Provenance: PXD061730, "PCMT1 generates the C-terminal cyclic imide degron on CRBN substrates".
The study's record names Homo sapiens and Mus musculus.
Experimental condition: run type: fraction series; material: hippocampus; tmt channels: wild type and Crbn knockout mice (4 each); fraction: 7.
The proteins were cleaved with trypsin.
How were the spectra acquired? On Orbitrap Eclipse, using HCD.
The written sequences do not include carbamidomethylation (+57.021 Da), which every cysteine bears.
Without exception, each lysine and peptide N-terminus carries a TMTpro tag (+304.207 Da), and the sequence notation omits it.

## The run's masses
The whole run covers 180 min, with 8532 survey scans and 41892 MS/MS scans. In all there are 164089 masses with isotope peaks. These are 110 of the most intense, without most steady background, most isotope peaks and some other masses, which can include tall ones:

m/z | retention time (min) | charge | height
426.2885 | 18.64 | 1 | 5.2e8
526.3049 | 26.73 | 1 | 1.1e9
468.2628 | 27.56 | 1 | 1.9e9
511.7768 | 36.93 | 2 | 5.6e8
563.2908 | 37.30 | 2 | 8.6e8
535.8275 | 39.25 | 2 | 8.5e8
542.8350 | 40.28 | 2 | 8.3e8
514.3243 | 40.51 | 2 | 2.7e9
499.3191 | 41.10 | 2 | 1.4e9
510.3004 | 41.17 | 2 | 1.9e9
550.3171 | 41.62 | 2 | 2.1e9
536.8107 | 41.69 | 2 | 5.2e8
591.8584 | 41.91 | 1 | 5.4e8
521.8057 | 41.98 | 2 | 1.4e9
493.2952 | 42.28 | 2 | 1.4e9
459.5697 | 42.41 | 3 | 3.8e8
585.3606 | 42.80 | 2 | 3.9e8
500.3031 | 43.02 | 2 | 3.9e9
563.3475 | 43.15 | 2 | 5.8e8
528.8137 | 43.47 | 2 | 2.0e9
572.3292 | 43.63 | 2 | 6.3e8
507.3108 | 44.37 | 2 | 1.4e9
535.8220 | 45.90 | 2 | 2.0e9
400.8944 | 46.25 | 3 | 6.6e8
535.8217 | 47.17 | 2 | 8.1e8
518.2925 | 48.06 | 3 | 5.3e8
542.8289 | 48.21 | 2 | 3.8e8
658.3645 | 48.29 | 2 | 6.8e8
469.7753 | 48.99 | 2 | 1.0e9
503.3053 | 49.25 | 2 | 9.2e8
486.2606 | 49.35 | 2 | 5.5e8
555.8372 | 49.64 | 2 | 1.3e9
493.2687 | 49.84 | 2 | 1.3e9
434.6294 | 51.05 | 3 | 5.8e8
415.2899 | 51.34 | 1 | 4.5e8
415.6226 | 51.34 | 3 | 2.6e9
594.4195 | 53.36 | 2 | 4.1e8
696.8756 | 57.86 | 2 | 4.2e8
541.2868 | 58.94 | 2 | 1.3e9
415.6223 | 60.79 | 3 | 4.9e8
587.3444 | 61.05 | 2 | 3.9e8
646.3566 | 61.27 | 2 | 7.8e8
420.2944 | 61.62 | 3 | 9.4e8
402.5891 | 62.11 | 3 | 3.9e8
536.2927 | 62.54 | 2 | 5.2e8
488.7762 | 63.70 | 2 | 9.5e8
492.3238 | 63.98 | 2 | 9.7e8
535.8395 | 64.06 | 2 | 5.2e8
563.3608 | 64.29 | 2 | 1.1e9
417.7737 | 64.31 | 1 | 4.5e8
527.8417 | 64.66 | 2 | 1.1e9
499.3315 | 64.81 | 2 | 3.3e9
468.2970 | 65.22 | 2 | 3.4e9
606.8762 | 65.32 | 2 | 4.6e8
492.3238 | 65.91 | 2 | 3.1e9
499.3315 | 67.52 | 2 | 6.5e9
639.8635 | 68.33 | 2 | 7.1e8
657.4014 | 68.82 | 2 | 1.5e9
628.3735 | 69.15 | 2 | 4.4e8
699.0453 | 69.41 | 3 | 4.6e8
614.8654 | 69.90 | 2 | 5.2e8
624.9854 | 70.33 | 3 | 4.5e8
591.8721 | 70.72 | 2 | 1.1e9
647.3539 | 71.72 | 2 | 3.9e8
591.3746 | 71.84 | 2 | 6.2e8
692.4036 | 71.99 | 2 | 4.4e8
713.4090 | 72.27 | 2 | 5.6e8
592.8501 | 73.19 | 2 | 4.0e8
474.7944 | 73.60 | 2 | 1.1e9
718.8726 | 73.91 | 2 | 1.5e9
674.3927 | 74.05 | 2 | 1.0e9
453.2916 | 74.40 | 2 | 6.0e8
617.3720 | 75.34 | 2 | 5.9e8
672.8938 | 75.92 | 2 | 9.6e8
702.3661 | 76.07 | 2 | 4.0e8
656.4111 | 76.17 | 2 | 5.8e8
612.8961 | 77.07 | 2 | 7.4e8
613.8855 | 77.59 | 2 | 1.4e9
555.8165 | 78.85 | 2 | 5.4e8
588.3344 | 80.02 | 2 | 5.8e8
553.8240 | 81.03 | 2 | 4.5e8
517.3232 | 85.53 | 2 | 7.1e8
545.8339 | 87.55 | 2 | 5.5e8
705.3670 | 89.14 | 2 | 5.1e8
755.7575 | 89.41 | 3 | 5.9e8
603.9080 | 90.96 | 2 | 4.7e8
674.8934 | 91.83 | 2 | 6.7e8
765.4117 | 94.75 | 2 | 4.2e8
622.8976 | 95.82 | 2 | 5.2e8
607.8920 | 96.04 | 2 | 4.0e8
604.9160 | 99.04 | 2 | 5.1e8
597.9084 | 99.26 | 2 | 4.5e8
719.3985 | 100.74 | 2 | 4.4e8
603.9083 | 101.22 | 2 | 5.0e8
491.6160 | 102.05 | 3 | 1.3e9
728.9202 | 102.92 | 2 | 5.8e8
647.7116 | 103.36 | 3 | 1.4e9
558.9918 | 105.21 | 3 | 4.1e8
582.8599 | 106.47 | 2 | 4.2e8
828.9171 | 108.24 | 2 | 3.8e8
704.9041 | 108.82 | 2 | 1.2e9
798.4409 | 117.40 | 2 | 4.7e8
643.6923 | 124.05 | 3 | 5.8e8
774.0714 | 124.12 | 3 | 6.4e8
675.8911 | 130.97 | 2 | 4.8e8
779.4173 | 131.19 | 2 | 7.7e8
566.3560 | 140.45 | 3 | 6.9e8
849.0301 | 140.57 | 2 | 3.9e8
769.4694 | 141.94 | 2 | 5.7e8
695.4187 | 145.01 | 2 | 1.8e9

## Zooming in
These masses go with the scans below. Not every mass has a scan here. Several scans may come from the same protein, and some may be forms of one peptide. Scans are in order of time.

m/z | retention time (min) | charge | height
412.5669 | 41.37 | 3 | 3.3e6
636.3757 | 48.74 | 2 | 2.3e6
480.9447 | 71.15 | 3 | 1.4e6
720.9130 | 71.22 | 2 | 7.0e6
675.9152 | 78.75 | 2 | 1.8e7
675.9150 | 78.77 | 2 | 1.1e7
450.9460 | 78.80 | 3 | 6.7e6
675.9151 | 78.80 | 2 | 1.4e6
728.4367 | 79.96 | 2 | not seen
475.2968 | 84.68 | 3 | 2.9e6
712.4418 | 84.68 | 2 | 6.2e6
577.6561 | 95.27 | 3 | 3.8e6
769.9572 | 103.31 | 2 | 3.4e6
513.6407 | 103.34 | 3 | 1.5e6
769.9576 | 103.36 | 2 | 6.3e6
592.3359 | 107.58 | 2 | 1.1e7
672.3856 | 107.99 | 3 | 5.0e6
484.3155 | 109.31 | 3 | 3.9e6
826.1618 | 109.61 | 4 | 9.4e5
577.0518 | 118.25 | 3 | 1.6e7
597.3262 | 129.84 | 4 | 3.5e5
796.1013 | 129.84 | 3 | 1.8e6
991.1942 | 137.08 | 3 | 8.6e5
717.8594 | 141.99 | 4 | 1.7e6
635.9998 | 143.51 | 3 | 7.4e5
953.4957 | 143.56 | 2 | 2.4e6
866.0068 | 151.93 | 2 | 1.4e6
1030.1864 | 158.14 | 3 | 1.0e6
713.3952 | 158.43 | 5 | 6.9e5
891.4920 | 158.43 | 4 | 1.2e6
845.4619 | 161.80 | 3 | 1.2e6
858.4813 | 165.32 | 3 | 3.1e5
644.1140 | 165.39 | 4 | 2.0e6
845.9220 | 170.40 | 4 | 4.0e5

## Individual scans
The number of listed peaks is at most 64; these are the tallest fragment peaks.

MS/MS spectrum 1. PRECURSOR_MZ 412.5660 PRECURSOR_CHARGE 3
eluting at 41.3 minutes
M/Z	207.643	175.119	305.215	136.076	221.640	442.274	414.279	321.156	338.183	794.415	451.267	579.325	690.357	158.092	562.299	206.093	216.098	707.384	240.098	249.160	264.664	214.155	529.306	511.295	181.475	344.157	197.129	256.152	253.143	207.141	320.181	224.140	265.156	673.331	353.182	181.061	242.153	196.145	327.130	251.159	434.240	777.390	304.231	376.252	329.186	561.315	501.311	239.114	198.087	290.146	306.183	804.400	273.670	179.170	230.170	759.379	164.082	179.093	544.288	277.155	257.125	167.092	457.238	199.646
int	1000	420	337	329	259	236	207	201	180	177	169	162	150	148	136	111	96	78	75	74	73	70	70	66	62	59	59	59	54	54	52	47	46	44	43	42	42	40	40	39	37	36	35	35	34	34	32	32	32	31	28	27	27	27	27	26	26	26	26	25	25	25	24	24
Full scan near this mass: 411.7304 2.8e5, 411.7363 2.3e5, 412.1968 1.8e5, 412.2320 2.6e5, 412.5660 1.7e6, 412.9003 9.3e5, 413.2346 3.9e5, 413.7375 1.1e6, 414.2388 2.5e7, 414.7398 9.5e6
Ions assigned: 175.119 y1+ +R, 338.183 y2+ +Y, 451.267 y3+ +L, 579.325 y4+ +Q, 707.384 y5+ +Q, 794.415 y6+ +S, 442.274 b1+ +H, 221.640 b1++, 529.306 b2+ +S, 265.156 b2++, 329.186 b3++ +Q, 158.092 y1-NH3+, 321.156 y2-NH3+, 434.240 y3-NH3+, 561.315 y4-H2O+, 562.299 y4-NH3+, 690.357 y5-NH3+, 777.390 y6-NH3+, 511.295 b2-H2O+, 256.152 b2-H2O++, 320.181 b3-H2O++, 414.279 a1+, 501.311 a2+, 198.087 internal-SQ-H2O, 216.098 internal-SQ, 249.160 internal-LY-CO, 257.125 internal-QQ, 277.155 internal-LY, 344.157 internal-SQQ, 457.238 internal-SQQL, 136.076 immonium Y, 305.215 cleaved tag
Potential peptides: {"HSQQLYR": "near certain"}
Protein: Protein EFR3 homolog B (Efr3b, Q6ZQ18)

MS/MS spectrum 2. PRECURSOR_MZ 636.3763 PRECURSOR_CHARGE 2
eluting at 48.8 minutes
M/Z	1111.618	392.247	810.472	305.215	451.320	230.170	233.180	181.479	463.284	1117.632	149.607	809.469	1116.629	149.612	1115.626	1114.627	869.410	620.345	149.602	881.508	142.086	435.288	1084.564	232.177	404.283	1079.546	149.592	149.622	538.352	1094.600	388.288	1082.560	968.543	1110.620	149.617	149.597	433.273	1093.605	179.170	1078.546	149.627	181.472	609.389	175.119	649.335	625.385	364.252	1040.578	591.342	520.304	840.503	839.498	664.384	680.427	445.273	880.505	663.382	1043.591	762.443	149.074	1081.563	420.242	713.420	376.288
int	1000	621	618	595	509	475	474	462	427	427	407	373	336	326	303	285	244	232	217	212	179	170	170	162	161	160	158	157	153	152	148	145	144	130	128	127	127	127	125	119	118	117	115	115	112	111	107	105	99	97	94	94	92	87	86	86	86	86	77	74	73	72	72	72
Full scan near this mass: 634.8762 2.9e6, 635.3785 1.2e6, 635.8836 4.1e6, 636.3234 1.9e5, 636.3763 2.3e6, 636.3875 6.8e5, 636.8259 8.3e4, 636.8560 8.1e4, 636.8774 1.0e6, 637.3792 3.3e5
Ions assigned: 451.320 y1+ +K, 538.352 y2+ +S, 625.385 y3+ +S, 809.469 y5+ +PS, 880.505 y6+ +A, 392.247 b1+ +S, 463.284 b2+ +A, 445.273 b2-H2O+, 364.252 a1+, 435.288 a2+, 305.215 cleaved tag
Potential peptides: {"SAPSSSK": "near certain"}
Protein: Nuclear pore complex protein Nup214 (Nup214, Q80U93) (or a close relative)

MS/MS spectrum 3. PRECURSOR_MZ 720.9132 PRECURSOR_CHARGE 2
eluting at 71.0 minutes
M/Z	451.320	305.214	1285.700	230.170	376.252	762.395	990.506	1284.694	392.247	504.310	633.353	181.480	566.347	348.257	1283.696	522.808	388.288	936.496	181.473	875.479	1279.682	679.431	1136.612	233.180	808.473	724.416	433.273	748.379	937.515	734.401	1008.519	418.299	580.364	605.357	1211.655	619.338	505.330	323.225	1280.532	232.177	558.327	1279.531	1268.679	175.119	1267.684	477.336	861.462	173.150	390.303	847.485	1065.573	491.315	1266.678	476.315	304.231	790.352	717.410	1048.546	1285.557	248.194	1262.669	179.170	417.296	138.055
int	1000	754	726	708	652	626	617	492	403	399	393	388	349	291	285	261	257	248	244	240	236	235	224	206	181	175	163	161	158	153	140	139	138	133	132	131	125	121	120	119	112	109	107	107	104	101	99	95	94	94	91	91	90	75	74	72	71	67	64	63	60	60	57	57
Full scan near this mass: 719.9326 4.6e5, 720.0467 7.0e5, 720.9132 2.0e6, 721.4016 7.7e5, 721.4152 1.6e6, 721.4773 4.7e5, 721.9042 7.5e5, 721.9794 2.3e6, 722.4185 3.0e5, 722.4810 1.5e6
Ions assigned: 451.320 y1+ +K, 566.347 y2+ +D, 679.431 y3+ +L, 808.473 y4+ +E, 937.515 y5+ +E, 1065.573 y6+ +Q, 376.252 b1+ +A, 504.310 b2+ +Q, 633.353 b3+ +E, 762.395 b4+ +E, 875.479 b5+ +L, 990.506 b6+ +D, 1048.546 y6-NH3+, 348.257 a1+, 476.315 a2+, 605.357 a3+, 734.401 a4+, 847.485 a5+, 305.214 cleaved tag
Potential peptides: {"AQEELDK": "very likely", "AQEEIDK": "long shot"}
Protein: Brain-enriched guanylate kinase-associated protein (Begain, Q68EF6) (or a close relative)

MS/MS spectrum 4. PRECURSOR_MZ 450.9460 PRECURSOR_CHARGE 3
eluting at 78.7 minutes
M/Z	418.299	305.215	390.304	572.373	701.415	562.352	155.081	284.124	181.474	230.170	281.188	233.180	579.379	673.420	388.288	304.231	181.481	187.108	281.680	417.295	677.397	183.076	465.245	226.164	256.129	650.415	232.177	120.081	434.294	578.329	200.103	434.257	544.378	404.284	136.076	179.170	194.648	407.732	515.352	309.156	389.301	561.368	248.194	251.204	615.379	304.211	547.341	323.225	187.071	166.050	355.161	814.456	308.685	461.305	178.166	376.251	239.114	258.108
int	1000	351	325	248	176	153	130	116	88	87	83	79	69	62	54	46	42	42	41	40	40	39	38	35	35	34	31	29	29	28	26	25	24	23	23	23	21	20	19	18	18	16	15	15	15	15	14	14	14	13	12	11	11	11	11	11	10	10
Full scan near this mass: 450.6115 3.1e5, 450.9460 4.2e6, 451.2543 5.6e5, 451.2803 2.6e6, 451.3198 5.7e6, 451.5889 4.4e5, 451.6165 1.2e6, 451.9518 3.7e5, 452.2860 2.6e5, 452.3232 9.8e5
Ions assigned: 226.164 y1++ +K, 579.379 y2+ +Q, 650.415 y3+ +A, 418.299 b1+ +L, 515.352 b2+ +P, 572.373 b3+ +G, 701.415 b4+ +E, 434.294 y1-NH3+, 561.368 y2-H2O+, 562.352 y2-NH3+, 281.680 y2-NH3++, 390.304 a1+, 544.378 a3+, 673.420 a4+, 155.081 internal-PG, 187.071 internal-GE, 200.103 internal-AQ, 258.108 internal-GEA, 284.124 internal-PGE, 355.161 internal-PGEA, 305.215 cleaved tag
Potential peptides: {"LPGEAQK": "near certain"}
Protein: Brefeldin A-inhibited guanine nucleotide-exchange protein 1 (Arfgef1, G3X9K3) (or a close relative)

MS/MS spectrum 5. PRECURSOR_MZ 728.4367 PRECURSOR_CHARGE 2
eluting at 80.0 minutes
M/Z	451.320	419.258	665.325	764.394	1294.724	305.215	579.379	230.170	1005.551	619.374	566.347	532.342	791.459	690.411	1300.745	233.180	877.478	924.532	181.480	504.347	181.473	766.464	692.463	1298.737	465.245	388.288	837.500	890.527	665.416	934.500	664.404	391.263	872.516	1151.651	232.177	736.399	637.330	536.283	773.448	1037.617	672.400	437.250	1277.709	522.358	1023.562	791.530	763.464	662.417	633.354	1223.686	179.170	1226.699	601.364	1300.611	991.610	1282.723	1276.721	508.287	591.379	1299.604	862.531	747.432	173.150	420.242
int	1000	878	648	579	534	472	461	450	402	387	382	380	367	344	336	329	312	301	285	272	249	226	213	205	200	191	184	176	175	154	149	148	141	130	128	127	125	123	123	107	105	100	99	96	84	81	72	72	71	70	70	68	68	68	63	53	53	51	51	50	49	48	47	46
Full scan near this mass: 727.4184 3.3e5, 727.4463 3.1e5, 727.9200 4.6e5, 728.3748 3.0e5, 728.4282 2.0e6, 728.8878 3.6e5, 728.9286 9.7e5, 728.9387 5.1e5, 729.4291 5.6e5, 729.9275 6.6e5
Ions assigned: 451.320 y1+ +K, 566.347 y2+ +D, 665.416 y3+ +V, 766.464 y4+ +T, 837.500 y5+ +A, 924.532 y6+ +S, 1037.617 y7+ +I, 419.258 b1+ +N, 532.342 b2+ +I, 619.374 b3+ +S, 690.411 b4+ +A, 791.459 b5+ +T, 890.527 b6+ +V, 1005.551 b7+ +D, 601.364 b3-H2O+, 672.400 b4-H2O+, 773.448 b5-H2O+, 872.516 b6-H2O+, 391.263 a1+, 504.347 a2+, 591.379 a3+, 662.417 a4+, 763.464 a5+, 862.531 a6+, 305.215 cleaved tag
Potential peptides: {"NISATVDK": "near certain"}
Protein: Exocyst complex component 6B (Exoc6b, A6H5Z3)

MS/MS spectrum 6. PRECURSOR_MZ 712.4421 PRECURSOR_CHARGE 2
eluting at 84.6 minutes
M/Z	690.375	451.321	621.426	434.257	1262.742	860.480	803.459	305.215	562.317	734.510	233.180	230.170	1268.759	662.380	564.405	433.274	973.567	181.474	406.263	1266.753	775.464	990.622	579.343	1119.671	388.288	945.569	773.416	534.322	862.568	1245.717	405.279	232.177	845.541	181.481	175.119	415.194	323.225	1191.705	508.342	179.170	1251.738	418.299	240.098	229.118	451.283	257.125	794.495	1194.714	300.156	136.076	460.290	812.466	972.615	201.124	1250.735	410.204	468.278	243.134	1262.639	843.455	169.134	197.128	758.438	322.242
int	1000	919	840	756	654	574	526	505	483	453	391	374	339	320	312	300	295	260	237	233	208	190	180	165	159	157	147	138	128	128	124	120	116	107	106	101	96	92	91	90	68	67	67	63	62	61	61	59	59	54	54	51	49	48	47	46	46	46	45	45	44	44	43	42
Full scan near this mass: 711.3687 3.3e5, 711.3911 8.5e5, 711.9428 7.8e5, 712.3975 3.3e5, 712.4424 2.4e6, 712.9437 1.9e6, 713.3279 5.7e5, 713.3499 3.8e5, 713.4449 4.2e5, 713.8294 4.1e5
Ions assigned: 451.321 y1+ +K, 564.405 y2+ +L, 621.426 y3+ +G, 734.510 y4+ +L, 862.568 y5+ +Q, 990.622 y6+ +Q, 434.257 b1+ +E, 562.317 b2+ +Q, 690.375 b3+ +Q, 803.459 b4+ +L, 860.480 b5+ +G, 973.567 b6+ +L, 845.541 y5-NH3+, 843.455 b5-NH3+, 406.263 a1+, 534.322 a2+, 662.380 a3+, 775.464 a4+, 945.569 a6+, 257.125 internal-QQ, 305.215 cleaved tag
Potential peptides: {"EQQLGLK": "near certain"}
Protein: COP9 signalosome complex subunit 7a (Cops7a, Q9CZ04)

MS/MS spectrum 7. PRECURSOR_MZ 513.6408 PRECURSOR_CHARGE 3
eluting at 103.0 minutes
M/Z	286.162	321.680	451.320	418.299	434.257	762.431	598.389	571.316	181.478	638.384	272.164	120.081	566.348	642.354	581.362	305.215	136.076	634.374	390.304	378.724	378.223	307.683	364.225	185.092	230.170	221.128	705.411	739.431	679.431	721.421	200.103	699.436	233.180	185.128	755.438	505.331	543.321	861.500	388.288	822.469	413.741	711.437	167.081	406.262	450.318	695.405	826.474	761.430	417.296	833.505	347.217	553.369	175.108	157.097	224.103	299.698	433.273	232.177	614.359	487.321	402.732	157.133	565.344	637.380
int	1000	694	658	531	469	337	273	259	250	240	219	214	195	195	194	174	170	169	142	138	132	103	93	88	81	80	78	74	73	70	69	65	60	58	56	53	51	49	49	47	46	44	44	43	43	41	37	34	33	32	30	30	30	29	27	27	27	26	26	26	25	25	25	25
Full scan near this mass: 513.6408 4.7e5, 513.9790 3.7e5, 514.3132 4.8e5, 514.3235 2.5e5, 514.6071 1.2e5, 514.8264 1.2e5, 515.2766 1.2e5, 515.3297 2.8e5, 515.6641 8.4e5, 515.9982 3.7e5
Ions assigned: 451.320 y1+ +K, 598.389 y2+ +F, 299.698 y2++, 699.436 y3+ +T, 418.299 b1+ +L, 581.362 b2+ +Y, 638.384 b3+ +G, 739.431 b4+ +T, 721.421 b4-H2O+, 822.469 b5-H2O+, 390.304 a1+, 553.369 a2+, 711.437 a4+, 120.081 immonium F, 136.076 immonium Y, 305.215 cleaved tag
Potential peptides: {"LYGTTTFK": "near certain"}
Protein: Exocyst complex component 6B (Exoc6b, A6H5Z3)

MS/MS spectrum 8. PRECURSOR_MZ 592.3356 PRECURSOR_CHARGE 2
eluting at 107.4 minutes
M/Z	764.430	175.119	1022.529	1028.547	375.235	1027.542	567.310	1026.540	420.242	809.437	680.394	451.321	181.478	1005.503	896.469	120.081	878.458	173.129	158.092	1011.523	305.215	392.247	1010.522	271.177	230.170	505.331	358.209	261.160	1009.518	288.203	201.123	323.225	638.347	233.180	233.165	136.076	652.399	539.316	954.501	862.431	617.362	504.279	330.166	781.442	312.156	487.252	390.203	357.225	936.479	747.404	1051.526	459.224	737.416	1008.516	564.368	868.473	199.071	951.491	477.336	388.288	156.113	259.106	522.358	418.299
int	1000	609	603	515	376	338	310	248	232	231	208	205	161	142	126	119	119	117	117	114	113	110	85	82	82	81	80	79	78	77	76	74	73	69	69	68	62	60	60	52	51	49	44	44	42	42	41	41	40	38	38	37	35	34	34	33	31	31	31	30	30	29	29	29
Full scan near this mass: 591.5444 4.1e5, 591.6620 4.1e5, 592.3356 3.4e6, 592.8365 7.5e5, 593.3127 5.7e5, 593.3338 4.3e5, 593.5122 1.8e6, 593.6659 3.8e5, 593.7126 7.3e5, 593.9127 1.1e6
Ions assigned: 175.119 y1+ +R, 288.203 y2+ +I, 375.235 y3+ +S, 504.279 y4+ +E, 617.362 y5+ +L, 764.430 y6+ +F, 420.242 b1+ +D, 567.310 b2+ +F, 680.394 b3+ +L, 809.437 b4+ +E, 896.469 b5+ +S, 158.092 y1-NH3+, 271.177 y2-NH3+, 357.225 y3-H2O+, 358.209 y3-NH3+, 487.252 y4-NH3+, 747.404 y6-NH3+, 878.458 b5-H2O+, 392.247 a1+, 539.316 a2+, 652.399 a3+, 781.442 a4+, 868.473 a5+, 173.129 internal-SI-CO, 201.123 internal-SI, 233.165 internal-FL-CO, 261.160 internal-FL, 312.156 internal-LES-H2O, 330.166 internal-LES, 390.203 internal-FLE, 120.081 immonium F, 305.215 cleaved tag
Potential peptides: {"DFLESIR": "near certain"}
Protein: Exocyst complex component 6B (Exoc6b, A6H5Z3) (or a close relative)

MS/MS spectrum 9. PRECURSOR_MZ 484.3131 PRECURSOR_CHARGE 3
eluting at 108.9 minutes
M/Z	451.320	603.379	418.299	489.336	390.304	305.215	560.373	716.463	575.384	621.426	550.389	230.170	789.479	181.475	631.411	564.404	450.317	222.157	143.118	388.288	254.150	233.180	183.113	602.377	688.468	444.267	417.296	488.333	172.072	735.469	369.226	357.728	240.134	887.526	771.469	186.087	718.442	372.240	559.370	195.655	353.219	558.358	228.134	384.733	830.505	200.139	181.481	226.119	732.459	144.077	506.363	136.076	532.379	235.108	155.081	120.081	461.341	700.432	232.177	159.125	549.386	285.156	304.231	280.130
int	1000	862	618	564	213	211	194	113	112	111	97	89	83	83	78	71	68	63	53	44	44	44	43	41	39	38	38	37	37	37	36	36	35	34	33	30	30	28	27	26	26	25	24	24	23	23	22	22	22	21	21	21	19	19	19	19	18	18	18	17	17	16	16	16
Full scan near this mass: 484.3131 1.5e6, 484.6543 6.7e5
Ions assigned: 451.320 y1+ +K, 564.404 y2+ +L, 621.426 y3+ +G, 735.469 y4+ +N, 418.299 b1+ +I, 489.336 b2+ +A, 603.379 b3+ +N, 716.463 b4+ +L, 830.505 b5+ +N, 887.526 b6+ +G, 718.442 y4-NH3+, 390.304 a1+, 461.341 a2+, 575.384 a3+, 688.468 a4+, 144.077 internal-NG-CO, 172.072 internal-NG, 186.087 internal-AN, 200.139 internal-NL-CO, 228.134 internal-NL, 285.156 internal-LNG, 305.215 cleaved tag
Potential peptides: {"IANLNGLK": "near certain"}
Protein: Dynein axonemal light chain 1 (Dnal1, Q05A62)

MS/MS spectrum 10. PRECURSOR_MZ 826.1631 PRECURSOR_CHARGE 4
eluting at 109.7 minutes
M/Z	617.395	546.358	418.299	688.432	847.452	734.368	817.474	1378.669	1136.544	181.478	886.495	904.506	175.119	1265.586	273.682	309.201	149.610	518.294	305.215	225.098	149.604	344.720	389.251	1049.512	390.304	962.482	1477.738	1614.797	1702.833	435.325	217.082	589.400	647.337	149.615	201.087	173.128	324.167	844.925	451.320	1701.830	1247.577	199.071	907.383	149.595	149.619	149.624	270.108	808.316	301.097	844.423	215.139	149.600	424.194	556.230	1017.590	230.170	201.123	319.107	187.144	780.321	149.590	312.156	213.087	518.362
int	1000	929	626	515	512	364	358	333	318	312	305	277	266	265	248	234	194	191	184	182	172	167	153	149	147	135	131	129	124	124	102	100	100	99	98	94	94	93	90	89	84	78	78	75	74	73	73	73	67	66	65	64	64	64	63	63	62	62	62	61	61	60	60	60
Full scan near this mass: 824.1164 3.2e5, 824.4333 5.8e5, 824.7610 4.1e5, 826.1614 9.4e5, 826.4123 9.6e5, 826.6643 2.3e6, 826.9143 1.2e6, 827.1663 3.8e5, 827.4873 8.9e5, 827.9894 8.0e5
Ions assigned: 175.119 y1+ +R, 389.251 y3+ +TI, 518.294 y4+ +E, 647.337 y5+ +E, 734.368 y6+ +S, 847.452 y7+ +L, 962.482 y8+ +D, 1049.512 y9+ +S, 1136.544 y10+ +S, 1265.586 y11+ +E, 1378.669 y12+ +I, 1477.738 y13+ +V, 1614.797 y14+ +H, 1701.830 y15+ +S, 418.299 b1+ +L, 546.358 b2+ +Q, 617.395 b3+ +A, 688.432 b4+ +A, 817.474 b5+ +E, 904.506 b6+ +S, 1017.590 b7+ +L, 844.423 b13++, 1247.577 y11-H2O+, 886.495 b6-H2O+, 390.304 a1+, 518.362 a2+, 589.400 a3+, 173.128 internal-SL-CO, 187.144 internal-TI-CO, 199.071 internal-ES-H2O, 201.087 internal-AE, 201.123 internal-SL, 215.139 internal-TI, 217.082 internal-ES, 225.098 internal-HS, 301.097 internal-CSA-H2O, 319.107 internal-CSA, 324.167 internal-SHV, 424.194 internal-SAQH, 305.215 cleaved tag, 844.925 b13++ isotope, 1702.833 y15+ isotope
Potential peptides: {"LQAAESLCSAQHSHVIESSDLSEETIR": "near certain"}
Protein: CAP-Gly domain-containing linker protein 2 (Clip2, Q9Z0H8)

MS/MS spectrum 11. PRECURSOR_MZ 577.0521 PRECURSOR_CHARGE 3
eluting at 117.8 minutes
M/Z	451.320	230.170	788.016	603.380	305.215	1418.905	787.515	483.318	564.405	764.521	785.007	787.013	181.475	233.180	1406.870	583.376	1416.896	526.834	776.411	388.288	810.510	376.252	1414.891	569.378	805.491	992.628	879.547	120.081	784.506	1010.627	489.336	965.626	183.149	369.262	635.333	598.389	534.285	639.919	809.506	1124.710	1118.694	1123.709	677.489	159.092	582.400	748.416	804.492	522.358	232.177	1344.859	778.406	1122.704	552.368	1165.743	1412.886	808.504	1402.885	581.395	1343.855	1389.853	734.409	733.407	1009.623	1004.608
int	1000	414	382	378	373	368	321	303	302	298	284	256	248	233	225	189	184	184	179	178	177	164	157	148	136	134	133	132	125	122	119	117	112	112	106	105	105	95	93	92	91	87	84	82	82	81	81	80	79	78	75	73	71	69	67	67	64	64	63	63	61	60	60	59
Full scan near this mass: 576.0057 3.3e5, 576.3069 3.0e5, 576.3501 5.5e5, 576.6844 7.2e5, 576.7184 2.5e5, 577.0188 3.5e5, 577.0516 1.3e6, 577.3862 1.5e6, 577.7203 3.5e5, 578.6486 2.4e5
Ions assigned: 451.320 y1+ +K, 564.405 y2+ +L, 677.489 y3+ +L, 764.521 y4+ +S, 879.547 y5+ +D, 992.628 y6+ +I, 369.262 b1++ +K, 965.626 b3+ +ID, 483.318 b3++, 526.834 b4++ +S, 1165.743 b5+ +L, 583.376 b5++, 639.919 b6++ +L, 305.215 cleaved tag
Potential peptides: {"KIDSLLK": "toss-up", "KLDSLLK": "long shot", "KLDSLIK": "long shot"}
Protein: CAP-Gly domain-containing linker protein 2 (Clip2, Q9Z0H8) (or a close relative)

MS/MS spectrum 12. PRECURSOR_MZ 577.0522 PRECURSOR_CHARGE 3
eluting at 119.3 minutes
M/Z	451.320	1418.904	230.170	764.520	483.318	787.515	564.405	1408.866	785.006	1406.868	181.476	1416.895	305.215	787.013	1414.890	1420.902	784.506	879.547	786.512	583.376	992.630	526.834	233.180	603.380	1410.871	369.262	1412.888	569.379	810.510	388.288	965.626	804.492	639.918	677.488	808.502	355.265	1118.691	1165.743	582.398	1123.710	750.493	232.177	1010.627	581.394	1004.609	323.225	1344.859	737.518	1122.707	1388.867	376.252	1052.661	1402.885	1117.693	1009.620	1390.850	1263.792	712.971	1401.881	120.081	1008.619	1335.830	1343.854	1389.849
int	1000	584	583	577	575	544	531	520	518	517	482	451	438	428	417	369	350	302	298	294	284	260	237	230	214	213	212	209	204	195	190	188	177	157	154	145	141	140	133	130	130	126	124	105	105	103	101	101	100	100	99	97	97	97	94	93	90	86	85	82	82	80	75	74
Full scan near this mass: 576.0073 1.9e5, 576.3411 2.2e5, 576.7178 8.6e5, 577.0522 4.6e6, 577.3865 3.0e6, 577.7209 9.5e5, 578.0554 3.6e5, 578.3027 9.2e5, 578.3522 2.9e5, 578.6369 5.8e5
Ions assigned: 451.320 y1+ +K, 564.405 y2+ +L, 677.488 y3+ +L, 764.520 y4+ +S, 879.547 y5+ +D, 992.630 y6+ +I, 737.518 b1+ +K, 369.262 b1++, 965.626 b3+ +ID, 483.318 b3++, 1052.661 b4+ +S, 526.834 b4++, 1165.743 b5+ +L, 583.376 b5++, 639.918 b6++ +L, 305.215 cleaved tag
Potential peptides: {"KIDSLLK": "toss-up", "KLDSLLK": "long shot", "KLDSLIK": "long shot"}
Protein: CAP-Gly domain-containing linker protein 2 (Clip2, Q9Z0H8) (or a close relative)

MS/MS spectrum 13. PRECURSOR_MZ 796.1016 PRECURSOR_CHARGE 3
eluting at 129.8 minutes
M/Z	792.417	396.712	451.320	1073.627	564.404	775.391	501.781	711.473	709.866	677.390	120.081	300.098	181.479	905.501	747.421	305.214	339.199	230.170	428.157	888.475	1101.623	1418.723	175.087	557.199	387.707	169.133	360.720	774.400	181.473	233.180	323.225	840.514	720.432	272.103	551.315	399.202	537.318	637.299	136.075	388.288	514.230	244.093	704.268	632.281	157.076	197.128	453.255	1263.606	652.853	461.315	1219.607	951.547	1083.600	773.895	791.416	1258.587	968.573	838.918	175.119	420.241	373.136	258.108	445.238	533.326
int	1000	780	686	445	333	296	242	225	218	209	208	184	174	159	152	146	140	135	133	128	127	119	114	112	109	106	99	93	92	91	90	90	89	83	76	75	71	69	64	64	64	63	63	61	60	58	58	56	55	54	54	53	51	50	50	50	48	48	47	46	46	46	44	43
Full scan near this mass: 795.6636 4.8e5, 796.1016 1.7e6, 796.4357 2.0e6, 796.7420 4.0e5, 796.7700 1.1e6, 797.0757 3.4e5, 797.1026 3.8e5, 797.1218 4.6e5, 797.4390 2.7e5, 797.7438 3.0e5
Ions assigned: 451.320 y1+ +K, 968.573 y5+, 1083.600 y6+ +D, 773.895 y9++ +FCR, 461.315 b1+ +R, 1418.723 b8+, 709.866 b8++, 951.547 y5-NH3+, 774.400 b9-H2O++, 838.918 b10-H2O++, 120.081 immonium F, 305.214 cleaved tag
Potential peptides: {"RLEHFCRDFELQK": "very likely"}
Protein: FERM, ARHGEF and pleckstrin domain-containing protein 1 (Farp1, F8VPU2)

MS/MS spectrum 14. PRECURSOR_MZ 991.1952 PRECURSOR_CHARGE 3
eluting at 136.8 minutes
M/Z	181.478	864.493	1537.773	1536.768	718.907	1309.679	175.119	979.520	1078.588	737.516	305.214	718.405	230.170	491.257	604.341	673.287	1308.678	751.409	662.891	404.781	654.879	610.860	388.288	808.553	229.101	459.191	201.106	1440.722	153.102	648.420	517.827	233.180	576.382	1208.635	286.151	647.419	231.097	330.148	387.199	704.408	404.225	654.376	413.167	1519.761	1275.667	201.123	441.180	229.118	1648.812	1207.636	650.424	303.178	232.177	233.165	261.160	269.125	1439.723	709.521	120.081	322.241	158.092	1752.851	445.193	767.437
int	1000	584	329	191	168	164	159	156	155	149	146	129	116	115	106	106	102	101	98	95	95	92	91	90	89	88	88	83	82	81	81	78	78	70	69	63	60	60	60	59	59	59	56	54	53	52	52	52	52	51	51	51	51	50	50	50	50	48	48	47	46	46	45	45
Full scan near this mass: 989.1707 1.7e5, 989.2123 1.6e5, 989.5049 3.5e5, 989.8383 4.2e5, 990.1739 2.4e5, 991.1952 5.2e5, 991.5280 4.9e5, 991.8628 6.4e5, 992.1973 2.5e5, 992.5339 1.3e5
Ions assigned: 175.119 y1+ +R, 303.178 y2+ +Q, 404.225 y3+ +T, 491.257 y4+ +S, 604.341 y5+ +I, 751.409 y6+ +F, 864.493 y7+ +L, 979.520 y8+ +D, 1078.588 y9+ +V, 1207.636 y10+ +E, 1308.678 y11+ +T, 1439.723 y12+ +M, 1536.768 y13+ +P, 737.516 b1+ +K, 808.553 b2+ +A, 404.781 b2++, 517.827 b4++ +PE, 610.860 b6++ +GE, 654.376 b7++ +S, 718.405 b8++ +Q, 158.092 y1-NH3+, 286.151 y2-NH3+, 387.199 y3-NH3+, 1275.667 b18-H2O++, 709.521 a1+, 201.106 internal-PM-CO, 201.123 internal-IS, 229.101 internal-PM, 229.118 internal-EV, 231.097 internal-TE, 233.165 internal-LF-CO, 261.160 internal-LF, 330.148 internal-PMT, 413.167 internal-PEGE, 445.193 internal-TEVD, 459.191 internal-PMTE, 673.287 internal-PMTEVD, 120.081 immonium F, 305.214 cleaved tag, 718.907 b8++ isotope, 1208.635 y10+ isotope, 1440.722 y12+ isotope, 1537.773 y13+ isotope
Potential peptides: {"KAPEGESQPMTEVDLFISTQR": "near certain"}
Protein: Amyloid-beta A4 precursor protein-binding family A member 1 (Apba1, B2RUJ5)

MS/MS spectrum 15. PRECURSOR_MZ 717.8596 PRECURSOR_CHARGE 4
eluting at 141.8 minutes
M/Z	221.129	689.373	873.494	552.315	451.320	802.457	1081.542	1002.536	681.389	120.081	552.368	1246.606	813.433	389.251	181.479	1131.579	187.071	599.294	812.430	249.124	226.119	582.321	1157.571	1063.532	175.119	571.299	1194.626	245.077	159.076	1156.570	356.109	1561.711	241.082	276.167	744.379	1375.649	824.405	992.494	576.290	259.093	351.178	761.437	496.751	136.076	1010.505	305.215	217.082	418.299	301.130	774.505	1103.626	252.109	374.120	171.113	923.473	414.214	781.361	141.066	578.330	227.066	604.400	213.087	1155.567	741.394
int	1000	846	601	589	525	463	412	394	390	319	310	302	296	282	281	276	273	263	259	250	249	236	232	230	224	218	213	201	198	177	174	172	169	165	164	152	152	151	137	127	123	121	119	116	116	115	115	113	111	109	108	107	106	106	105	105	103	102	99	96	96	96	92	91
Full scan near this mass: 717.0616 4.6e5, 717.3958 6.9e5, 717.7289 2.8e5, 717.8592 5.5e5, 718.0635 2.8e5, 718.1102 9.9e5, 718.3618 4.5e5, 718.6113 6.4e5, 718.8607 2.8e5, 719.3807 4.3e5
Ions assigned: none
Potential peptides: no peptide assigned

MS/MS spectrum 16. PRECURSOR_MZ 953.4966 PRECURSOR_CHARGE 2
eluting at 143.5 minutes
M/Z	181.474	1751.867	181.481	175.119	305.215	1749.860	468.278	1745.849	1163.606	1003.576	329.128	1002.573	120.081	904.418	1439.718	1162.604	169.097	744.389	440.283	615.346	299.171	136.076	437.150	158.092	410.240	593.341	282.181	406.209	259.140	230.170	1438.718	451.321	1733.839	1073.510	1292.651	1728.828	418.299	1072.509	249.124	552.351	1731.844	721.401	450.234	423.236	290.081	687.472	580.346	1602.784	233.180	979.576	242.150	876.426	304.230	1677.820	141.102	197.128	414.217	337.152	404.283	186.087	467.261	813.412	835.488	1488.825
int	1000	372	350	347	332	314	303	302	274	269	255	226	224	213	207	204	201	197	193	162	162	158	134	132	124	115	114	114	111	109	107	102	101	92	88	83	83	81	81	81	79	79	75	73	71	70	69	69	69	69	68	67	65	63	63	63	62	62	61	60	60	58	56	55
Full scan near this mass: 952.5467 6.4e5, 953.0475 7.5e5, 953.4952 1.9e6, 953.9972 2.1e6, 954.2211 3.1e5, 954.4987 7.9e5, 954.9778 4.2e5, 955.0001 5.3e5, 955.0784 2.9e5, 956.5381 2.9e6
Ions assigned: 175.119 y1+ +R, 423.236 y3+ +FT, 593.341 y5+ +GI, 721.401 y6+ +Q, 1002.573 y9+ +PAL, 1162.604 y10+ +C, 1438.718 y12+ +FE, 468.278 b1+ +Y, 615.346 b2+ +F, 744.389 b3+ +E, 904.418 b4+ +C, 1072.509 b6+ +PA, 158.092 y1-NH3+, 259.140 y2-NH3+, 406.209 y3-NH3+, 440.283 a1+, 876.426 a4+, 282.181 internal-PAL, 299.171 internal-LQG, 329.128 internal-CPA, 410.240 internal-PALQ, 437.150 internal-FEC, 467.261 internal-PALQG, 580.346 internal-PALQGI, 120.081 immonium F, 136.076 immonium Y, 305.215 cleaved tag, 1003.576 y9+ isotope, 1073.510 b6+ isotope, 1163.606 y10+ isotope
Potential peptides: {"YFECPALQGIFTR": "near certain"}
Protein: CAP-Gly domain-containing linker protein 2 (Clip2, Q9Z0H8)

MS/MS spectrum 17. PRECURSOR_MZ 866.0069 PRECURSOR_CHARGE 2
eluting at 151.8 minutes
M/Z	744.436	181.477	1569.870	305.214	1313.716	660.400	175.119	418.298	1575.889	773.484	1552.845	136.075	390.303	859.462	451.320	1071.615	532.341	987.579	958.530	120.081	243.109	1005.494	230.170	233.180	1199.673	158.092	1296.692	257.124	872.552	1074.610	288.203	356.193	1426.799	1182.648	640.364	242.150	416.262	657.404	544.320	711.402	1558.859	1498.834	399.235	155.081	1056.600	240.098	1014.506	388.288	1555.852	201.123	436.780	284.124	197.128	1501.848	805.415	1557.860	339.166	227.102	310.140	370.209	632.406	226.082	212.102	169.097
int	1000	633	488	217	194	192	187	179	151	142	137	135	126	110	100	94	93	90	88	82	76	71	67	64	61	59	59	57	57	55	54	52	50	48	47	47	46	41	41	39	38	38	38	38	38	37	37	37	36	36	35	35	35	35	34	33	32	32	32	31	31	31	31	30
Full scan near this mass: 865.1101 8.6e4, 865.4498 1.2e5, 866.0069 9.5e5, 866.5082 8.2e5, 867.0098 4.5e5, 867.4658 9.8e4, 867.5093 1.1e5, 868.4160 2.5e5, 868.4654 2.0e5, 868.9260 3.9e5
Ions assigned: 175.119 y1+ +R, 288.203 y2+ +L, 416.262 y3+ +Q, 544.320 y4+ +Q, 657.404 y5+ +L, 744.436 y6+ +S, 859.462 y7+ +D, 958.530 y8+ +V, 1071.615 y9+ +L, 1199.673 y10+ +Q, 1313.716 y11+ +N, 418.298 b1+ +L, 532.341 b2+ +N, 660.400 b3+ +Q, 773.484 b4+ +L, 872.552 b5+ +V, 987.579 b6+ +D, 1074.610 b7+ +S, 158.092 y1-NH3+, 399.235 y3-NH3+, 1182.648 y10-NH3+, 1296.692 y11-NH3+, 1056.600 b7-H2O+, 390.303 a1+, 632.406 a3+, 201.123 internal-SL, 242.150 internal-QL, 243.109 internal-NQ, 257.124 internal-QQ, 356.193 internal-NQL, 370.209 internal-LQQ, 305.214 cleaved tag
Potential peptides: {"LNQLVDSLQQLR": "near certain"}
Protein: Nuclear pore complex protein Nup214 (Nup214, Q80U93)

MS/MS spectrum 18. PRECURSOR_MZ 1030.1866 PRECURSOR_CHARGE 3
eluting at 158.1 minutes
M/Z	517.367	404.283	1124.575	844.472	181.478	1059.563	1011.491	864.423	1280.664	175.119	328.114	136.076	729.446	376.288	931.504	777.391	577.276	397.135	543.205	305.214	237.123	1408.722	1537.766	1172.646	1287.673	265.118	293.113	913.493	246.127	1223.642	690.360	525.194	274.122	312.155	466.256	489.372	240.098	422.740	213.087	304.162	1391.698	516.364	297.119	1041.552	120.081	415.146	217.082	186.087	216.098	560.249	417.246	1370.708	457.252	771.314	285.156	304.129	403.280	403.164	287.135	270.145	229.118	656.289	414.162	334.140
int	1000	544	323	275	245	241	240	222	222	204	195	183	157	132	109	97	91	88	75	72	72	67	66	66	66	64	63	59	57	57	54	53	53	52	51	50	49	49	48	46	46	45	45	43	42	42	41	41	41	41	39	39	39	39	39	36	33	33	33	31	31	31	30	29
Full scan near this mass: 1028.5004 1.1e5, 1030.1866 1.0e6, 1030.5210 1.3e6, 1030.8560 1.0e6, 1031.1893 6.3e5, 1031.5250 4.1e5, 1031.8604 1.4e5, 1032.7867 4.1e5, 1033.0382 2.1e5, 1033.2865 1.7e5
Ions assigned: 175.119 y1+ +R, 304.162 y2+ +E, 417.246 y3+ +L, 577.276 y4+ +C, 690.360 y5+ +L, 777.391 y6+ +S, 864.423 y7+ +S, 1011.491 y8+ +F, 1124.575 y9+ +L, 1223.642 y10+ +V, 1280.664 y11+ +G, 1408.722 y12+ +Q, 1537.766 y13+ +E, 404.283 b1+ +V, 517.367 b2+ +L, 729.446 b4+ +PD, 844.472 b5+ +D, 931.504 b6+ +S, 1059.563 b7+ +Q, 1172.646 b8+ +L, 1287.673 b9+ +D, 287.135 y2-NH3+, 560.249 y4-NH3+, 1391.698 y12-NH3+, 913.493 b6-H2O+, 1041.552 b7-H2O+, 1370.708 b10-H2O+, 376.288 a1+, 489.372 a2+, 186.087 internal-QG, 213.087 internal-PD, 216.098 internal-SQ, 217.082 internal-DT, 229.118 internal-LD, 237.123 internal-TY-CO, 246.127 internal-LC-CO, 265.118 internal-TY, 274.122 internal-LC, 285.156 internal-QGV, 293.113 internal-YE, 328.114 internal-PDD, 403.164 internal-CLE, 415.146 internal-PDDS, 543.205 internal-PDDSQ, 656.289 internal-PDDSQL, 120.081 immonium F, 136.076 immonium Y, 305.214 cleaved tag
Potential peptides: {"VLPDDSQLDTYEQGVLFSSLCLER": "near certain"}
Protein: Presequence protease, mitochondrial (Pitrm1, Q8K411)

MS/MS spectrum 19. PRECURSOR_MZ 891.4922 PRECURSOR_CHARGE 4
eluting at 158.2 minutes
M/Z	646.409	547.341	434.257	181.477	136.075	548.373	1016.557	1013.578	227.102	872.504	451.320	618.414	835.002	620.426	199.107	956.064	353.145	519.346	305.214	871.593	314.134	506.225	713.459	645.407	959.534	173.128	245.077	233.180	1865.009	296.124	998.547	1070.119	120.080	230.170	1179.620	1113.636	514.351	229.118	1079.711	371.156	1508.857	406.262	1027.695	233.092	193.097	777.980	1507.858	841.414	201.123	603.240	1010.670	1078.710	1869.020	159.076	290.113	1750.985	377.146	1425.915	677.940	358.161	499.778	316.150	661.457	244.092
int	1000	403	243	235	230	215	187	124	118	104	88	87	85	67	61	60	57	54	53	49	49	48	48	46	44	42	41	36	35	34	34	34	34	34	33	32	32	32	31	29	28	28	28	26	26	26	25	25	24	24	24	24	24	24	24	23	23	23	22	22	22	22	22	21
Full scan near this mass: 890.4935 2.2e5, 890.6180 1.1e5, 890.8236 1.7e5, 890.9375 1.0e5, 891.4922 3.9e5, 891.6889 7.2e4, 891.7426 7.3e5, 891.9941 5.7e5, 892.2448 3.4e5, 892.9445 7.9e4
Ions assigned: 451.320 y1+ +K, 548.373 y2+ +P, 661.457 y3+ +L, 871.593 y5+ +PL, 1027.695 y6+ +R, 514.351 y6++, 620.426 y8++ +LV, 677.940 y9++ +D, 1425.915 y10+ +A, 713.459 y10++, 777.980 y11++ +E, 835.002 y12++ +N, 956.064 y14++ +EI, 1013.578 y15++ +D, 1070.119 y16++ +I, 1113.636 y17++ +S, 434.257 b1+ +E, 547.341 b2+ +I, 646.409 b3+ +V, 872.504 b5+ +PE, 959.534 b6+ +S, 1016.557 b7+ +G, 1179.620 b8+ +Y, 1010.670 y6-NH3+, 998.547 b7-H2O+, 406.262 a1+, 519.346 a2+, 618.414 a3+, 159.076 internal-SA, 173.128 internal-SI-CO, 199.107 internal-PE-CO, 201.123 internal-SI, 227.102 internal-PE, 229.118 internal-ID, 244.092 internal-NE, 245.077 internal-DE, 296.124 internal-PES-H2O, 314.134 internal-PES, 316.150 internal-SID, 358.161 internal-IDE, 371.156 internal-PESG, 136.075 immonium Y, 305.214 cleaved tag
Potential peptides: {"EIVPESGYSASIDEINEADLVRPLLPK": "near certain"}
Protein: Protein SON (Son, Q9QX47)

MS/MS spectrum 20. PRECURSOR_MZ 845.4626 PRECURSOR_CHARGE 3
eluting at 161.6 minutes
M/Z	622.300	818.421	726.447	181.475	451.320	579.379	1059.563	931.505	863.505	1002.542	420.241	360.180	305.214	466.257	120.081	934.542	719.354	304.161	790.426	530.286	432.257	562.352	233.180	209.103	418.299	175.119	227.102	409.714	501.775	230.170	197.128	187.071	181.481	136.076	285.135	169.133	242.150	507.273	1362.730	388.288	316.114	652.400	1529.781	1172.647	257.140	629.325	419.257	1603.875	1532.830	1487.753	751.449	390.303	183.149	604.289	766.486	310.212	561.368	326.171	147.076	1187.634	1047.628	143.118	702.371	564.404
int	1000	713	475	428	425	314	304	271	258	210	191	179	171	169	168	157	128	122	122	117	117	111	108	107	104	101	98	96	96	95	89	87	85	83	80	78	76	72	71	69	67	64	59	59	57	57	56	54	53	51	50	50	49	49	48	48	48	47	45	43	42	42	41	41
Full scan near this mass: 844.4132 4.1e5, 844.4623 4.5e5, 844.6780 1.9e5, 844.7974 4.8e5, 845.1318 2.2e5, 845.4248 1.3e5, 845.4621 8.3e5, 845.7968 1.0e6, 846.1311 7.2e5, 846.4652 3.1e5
Ions assigned: 451.320 y1+ +K, 579.379 y2+ +Q, 726.447 y3+ +F, 863.505 y4+ +H, 432.257 y4++, 934.542 y5+ +A, 1047.628 y6+ +I, 1362.730 y9+ +GEE, 1532.830 y11+ +GI, 1603.875 y12+ +A, 420.241 b1+ +D, 507.273 b2+ +S, 622.300 b3+ +D, 719.354 b4+ +P, 818.421 b5+ +V, 931.505 b6+ +L, 1002.542 b7+ +A, 1059.563 b8+ +G, 1172.647 b9+ +I, 1487.753 b12+ +GEE, 561.368 y2-H2O+, 562.352 y2-NH3+, 604.289 b3-H2O+, 790.426 a5+, 169.133 internal-PV-CO, 187.071 internal-GE, 197.128 internal-PV, 209.103 internal-AH, 242.150 internal-LAG, 257.140 internal-HF-CO, 285.135 internal-HF, 310.212 internal-PVL, 316.114 internal-GEE, 120.081 immonium F, 305.214 cleaved tag
Potential peptides: {"DSDPVLAGIGEEIAHFQK": "near certain"}
Protein: Nuclear pore complex protein Nup214 (Nup214, Q80U93)

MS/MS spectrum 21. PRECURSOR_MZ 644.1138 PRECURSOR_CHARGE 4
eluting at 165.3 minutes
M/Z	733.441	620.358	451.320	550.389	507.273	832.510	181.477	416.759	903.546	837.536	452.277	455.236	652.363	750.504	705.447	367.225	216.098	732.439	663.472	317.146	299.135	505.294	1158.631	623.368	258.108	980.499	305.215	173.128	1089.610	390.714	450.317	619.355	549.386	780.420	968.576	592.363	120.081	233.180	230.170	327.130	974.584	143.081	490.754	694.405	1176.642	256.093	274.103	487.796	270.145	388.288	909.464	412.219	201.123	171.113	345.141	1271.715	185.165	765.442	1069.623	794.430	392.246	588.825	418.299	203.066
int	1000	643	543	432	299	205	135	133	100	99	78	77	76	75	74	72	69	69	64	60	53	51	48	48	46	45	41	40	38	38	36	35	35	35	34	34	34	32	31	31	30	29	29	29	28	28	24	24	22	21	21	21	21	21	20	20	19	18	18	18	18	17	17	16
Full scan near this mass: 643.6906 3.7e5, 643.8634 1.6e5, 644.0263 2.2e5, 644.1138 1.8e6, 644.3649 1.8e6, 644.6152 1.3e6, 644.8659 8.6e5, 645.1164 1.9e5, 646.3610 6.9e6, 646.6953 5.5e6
Ions assigned: 451.320 y1+ +K, 550.389 y2+ +V, 663.472 y3+ +L, 750.504 y4+ +S, 837.536 y5+ +S, 968.576 y6+ +M, 1069.623 y7+ +T, 392.246 b1+ +S, 507.273 b2+ +D, 620.358 b3+ +L, 733.441 b4+ +L, 832.510 b5+ +V, 903.546 b6+ +A, 974.584 b7+ +A, 1089.610 b8+ +D, 1176.642 b9+ +S, 1158.631 b9-H2O+, 1271.715 b10-H2O+, 592.363 a3+, 705.447 a4+, 143.081 internal-AA, 171.113 internal-VA, 173.128 internal-SI-CO, 201.123 internal-SI, 203.066 internal-DS, 216.098 internal-TN, 256.093 internal-ADS-H2O, 258.108 internal-AAD, 274.103 internal-ADS, 299.135 internal-TNT-H2O, 317.146 internal-TNT, 345.141 internal-AADS, 305.215 cleaved tag
Potential peptides: {"SDLLVAADSITNTMSSLVK": "near certain"}
Protein: Dystrobrevin alpha (Dtna, Q9D2N4)

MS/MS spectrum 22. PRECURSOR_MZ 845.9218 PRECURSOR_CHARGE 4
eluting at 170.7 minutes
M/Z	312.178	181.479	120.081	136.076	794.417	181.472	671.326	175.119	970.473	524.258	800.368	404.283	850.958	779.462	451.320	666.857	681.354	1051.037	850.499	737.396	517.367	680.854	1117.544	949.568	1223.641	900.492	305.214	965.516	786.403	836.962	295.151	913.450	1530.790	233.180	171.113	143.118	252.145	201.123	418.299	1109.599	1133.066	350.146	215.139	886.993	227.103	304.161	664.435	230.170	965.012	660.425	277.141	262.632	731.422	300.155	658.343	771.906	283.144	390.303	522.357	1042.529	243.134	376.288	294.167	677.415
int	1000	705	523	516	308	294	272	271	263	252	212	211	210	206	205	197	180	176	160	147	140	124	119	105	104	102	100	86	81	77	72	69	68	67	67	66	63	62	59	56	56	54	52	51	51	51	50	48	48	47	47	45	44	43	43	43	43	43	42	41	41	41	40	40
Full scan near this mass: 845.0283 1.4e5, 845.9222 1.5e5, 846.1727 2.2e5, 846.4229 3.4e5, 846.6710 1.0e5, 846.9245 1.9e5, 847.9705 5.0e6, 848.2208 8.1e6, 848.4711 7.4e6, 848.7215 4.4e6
Ions assigned: 175.119 y1+ +R, 312.178 y2+ +H, 524.258 y4+ +PD, 262.632 y4++, 671.326 y5+ +F, 800.368 y6+ +E, 913.450 y7+ +L, 970.473 y8+ +G, 1117.544 y9+ +F, 404.283 b1+ +V, 517.367 b2+ +L, 664.435 b3+ +F, 779.462 b4+ +D, 850.499 b5+ +A, 949.568 b6+ +V, 1109.599 b7+ +C, 1223.641 b8+ +N, 680.854 b9++ +H, 737.396 b10++ +L, 794.417 b11++ +N, 850.958 b12++ +L, 900.492 b13++ +V, 965.012 b14++ +E, 1051.037 b16++ +GD, 294.167 y2-H2O+, 295.151 y2-NH3+, 1042.529 b16-NH3++, 376.288 a1+, 143.118 internal-AV-CO, 171.113 internal-AV, 215.139 internal-LE-CO, 243.134 internal-LE, 300.155 internal-GLE, 350.146 internal-PDH, 120.081 immonium F, 136.076 immonium Y, 305.214 cleaved tag, 681.354 b9++ isotope, 965.516 b14++ isotope
Potential peptides: {"VLFDAVCNHLNLVEGDYFGLEFPDHR": "near certain"}
Protein: FERM, ARHGEF and pleckstrin domain-containing protein 1 (Farp1, F8VPU2)

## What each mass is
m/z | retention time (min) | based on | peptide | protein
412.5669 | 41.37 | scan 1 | HSQQLYR | Efr3b
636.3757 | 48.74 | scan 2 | SAPSSSK | Nup214 (or a close relative)
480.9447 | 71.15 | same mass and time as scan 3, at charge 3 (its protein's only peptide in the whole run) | AQEELDK | Begain (or a close relative) (rests on one peptide)
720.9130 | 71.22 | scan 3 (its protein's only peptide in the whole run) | AQEELDK | Begain (or a close relative) (rests on one peptide)
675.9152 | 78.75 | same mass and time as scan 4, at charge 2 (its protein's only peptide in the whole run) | LPGEAQK | Arfgef1 (or a close relative) (rests on one peptide)
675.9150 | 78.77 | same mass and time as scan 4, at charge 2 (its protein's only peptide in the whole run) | LPGEAQK | Arfgef1 (or a close relative) (rests on one peptide)
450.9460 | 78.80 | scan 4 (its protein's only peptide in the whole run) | LPGEAQK | Arfgef1 (or a close relative) (rests on one peptide)
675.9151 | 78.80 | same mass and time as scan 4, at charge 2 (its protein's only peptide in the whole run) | LPGEAQK | Arfgef1 (or a close relative) (rests on one peptide)
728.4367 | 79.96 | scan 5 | NISATVDK | Exoc6b
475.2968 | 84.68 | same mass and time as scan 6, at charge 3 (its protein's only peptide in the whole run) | EQQLGLK | Cops7a (rests on one peptide)
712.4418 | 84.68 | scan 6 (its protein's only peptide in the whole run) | EQQLGLK | Cops7a (rests on one peptide)
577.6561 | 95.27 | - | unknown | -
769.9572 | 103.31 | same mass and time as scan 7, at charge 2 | LYGTTTFK | Exoc6b
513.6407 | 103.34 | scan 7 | LYGTTTFK | Exoc6b
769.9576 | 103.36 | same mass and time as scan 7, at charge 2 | LYGTTTFK | Exoc6b
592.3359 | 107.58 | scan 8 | DFLESIR | Exoc6b (or a close relative)
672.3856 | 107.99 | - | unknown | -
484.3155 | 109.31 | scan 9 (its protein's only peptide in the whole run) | IANLNGLK | Dnal1 (rests on one peptide)
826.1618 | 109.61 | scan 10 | LQAAESLCSAQHSHVIESSDLSEETIR | Clip2
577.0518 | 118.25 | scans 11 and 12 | KIDSLLK (I or L uncertain) | Clip2 (or a close relative)
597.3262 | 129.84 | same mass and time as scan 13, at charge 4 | RLEHFCRDFELQK | Farp1
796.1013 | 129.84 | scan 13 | RLEHFCRDFELQK | Farp1
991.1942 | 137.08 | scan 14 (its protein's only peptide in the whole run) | KAPEGESQPMTEVDLFISTQR | Apba1 (rests on one peptide)
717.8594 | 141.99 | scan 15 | unknown | -
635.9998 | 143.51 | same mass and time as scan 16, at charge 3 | YFECPALQGIFTR | Clip2
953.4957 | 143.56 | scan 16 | YFECPALQGIFTR | Clip2
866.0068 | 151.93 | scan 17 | LNQLVDSLQQLR | Nup214
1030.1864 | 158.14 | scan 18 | VLPDDSQLDTYEQGVLFSSLCLER | Pitrm1
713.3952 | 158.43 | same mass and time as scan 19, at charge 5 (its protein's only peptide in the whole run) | EIVPESGYSASIDEINEADLVRPLLPK | Son (rests on one peptide)
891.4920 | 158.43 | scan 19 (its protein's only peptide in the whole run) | EIVPESGYSASIDEINEADLVRPLLPK | Son (rests on one peptide)
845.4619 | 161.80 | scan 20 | DSDPVLAGIGEEIAHFQK | Nup214
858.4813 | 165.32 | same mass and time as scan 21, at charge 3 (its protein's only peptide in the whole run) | SDLLVAADSITNTMSSLVK | Dtna (rests on one peptide)
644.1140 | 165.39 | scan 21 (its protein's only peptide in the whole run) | SDLLVAADSITNTMSSLVK | Dtna (rests on one peptide)
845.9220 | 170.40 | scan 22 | VLFDAVCNHLNLVEGDYFGLEFPDHR | Farp1

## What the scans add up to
- Scans 2, 17 and 20: 3 peptides of Nuclear pore complex protein Nup214 (Nup214, Q80U93). These scans cover residues 692-709, 869-880 and 1300-1306 of its 2085 residues. 1 of the peptides could also come from a close relative.
- Scans 5, 7 and 8: 3 peptides of Exocyst complex component 6B (Exoc6b, A6H5Z3). These scans cover residues 125-132, 203-209 and 592-599 of its 810 residues. 1 of the peptides could also come from a close relative.
- Scans 10, 11, 12 and 16: 3 peptides of CAP-Gly domain-containing linker protein 2 (Clip2, Q9Z0H8). These scans cover residues 130-142, 795-821 and 867-873 of its 1047 residues. 1 of the peptides could also come from a close relative.
- Scans 13 and 22: 2 peptides of FERM, ARHGEF and pleckstrin domain-containing protein 1 (Farp1, F8VPU2). These scans cover residues 64-89 and 663-675 of its 1048 residues.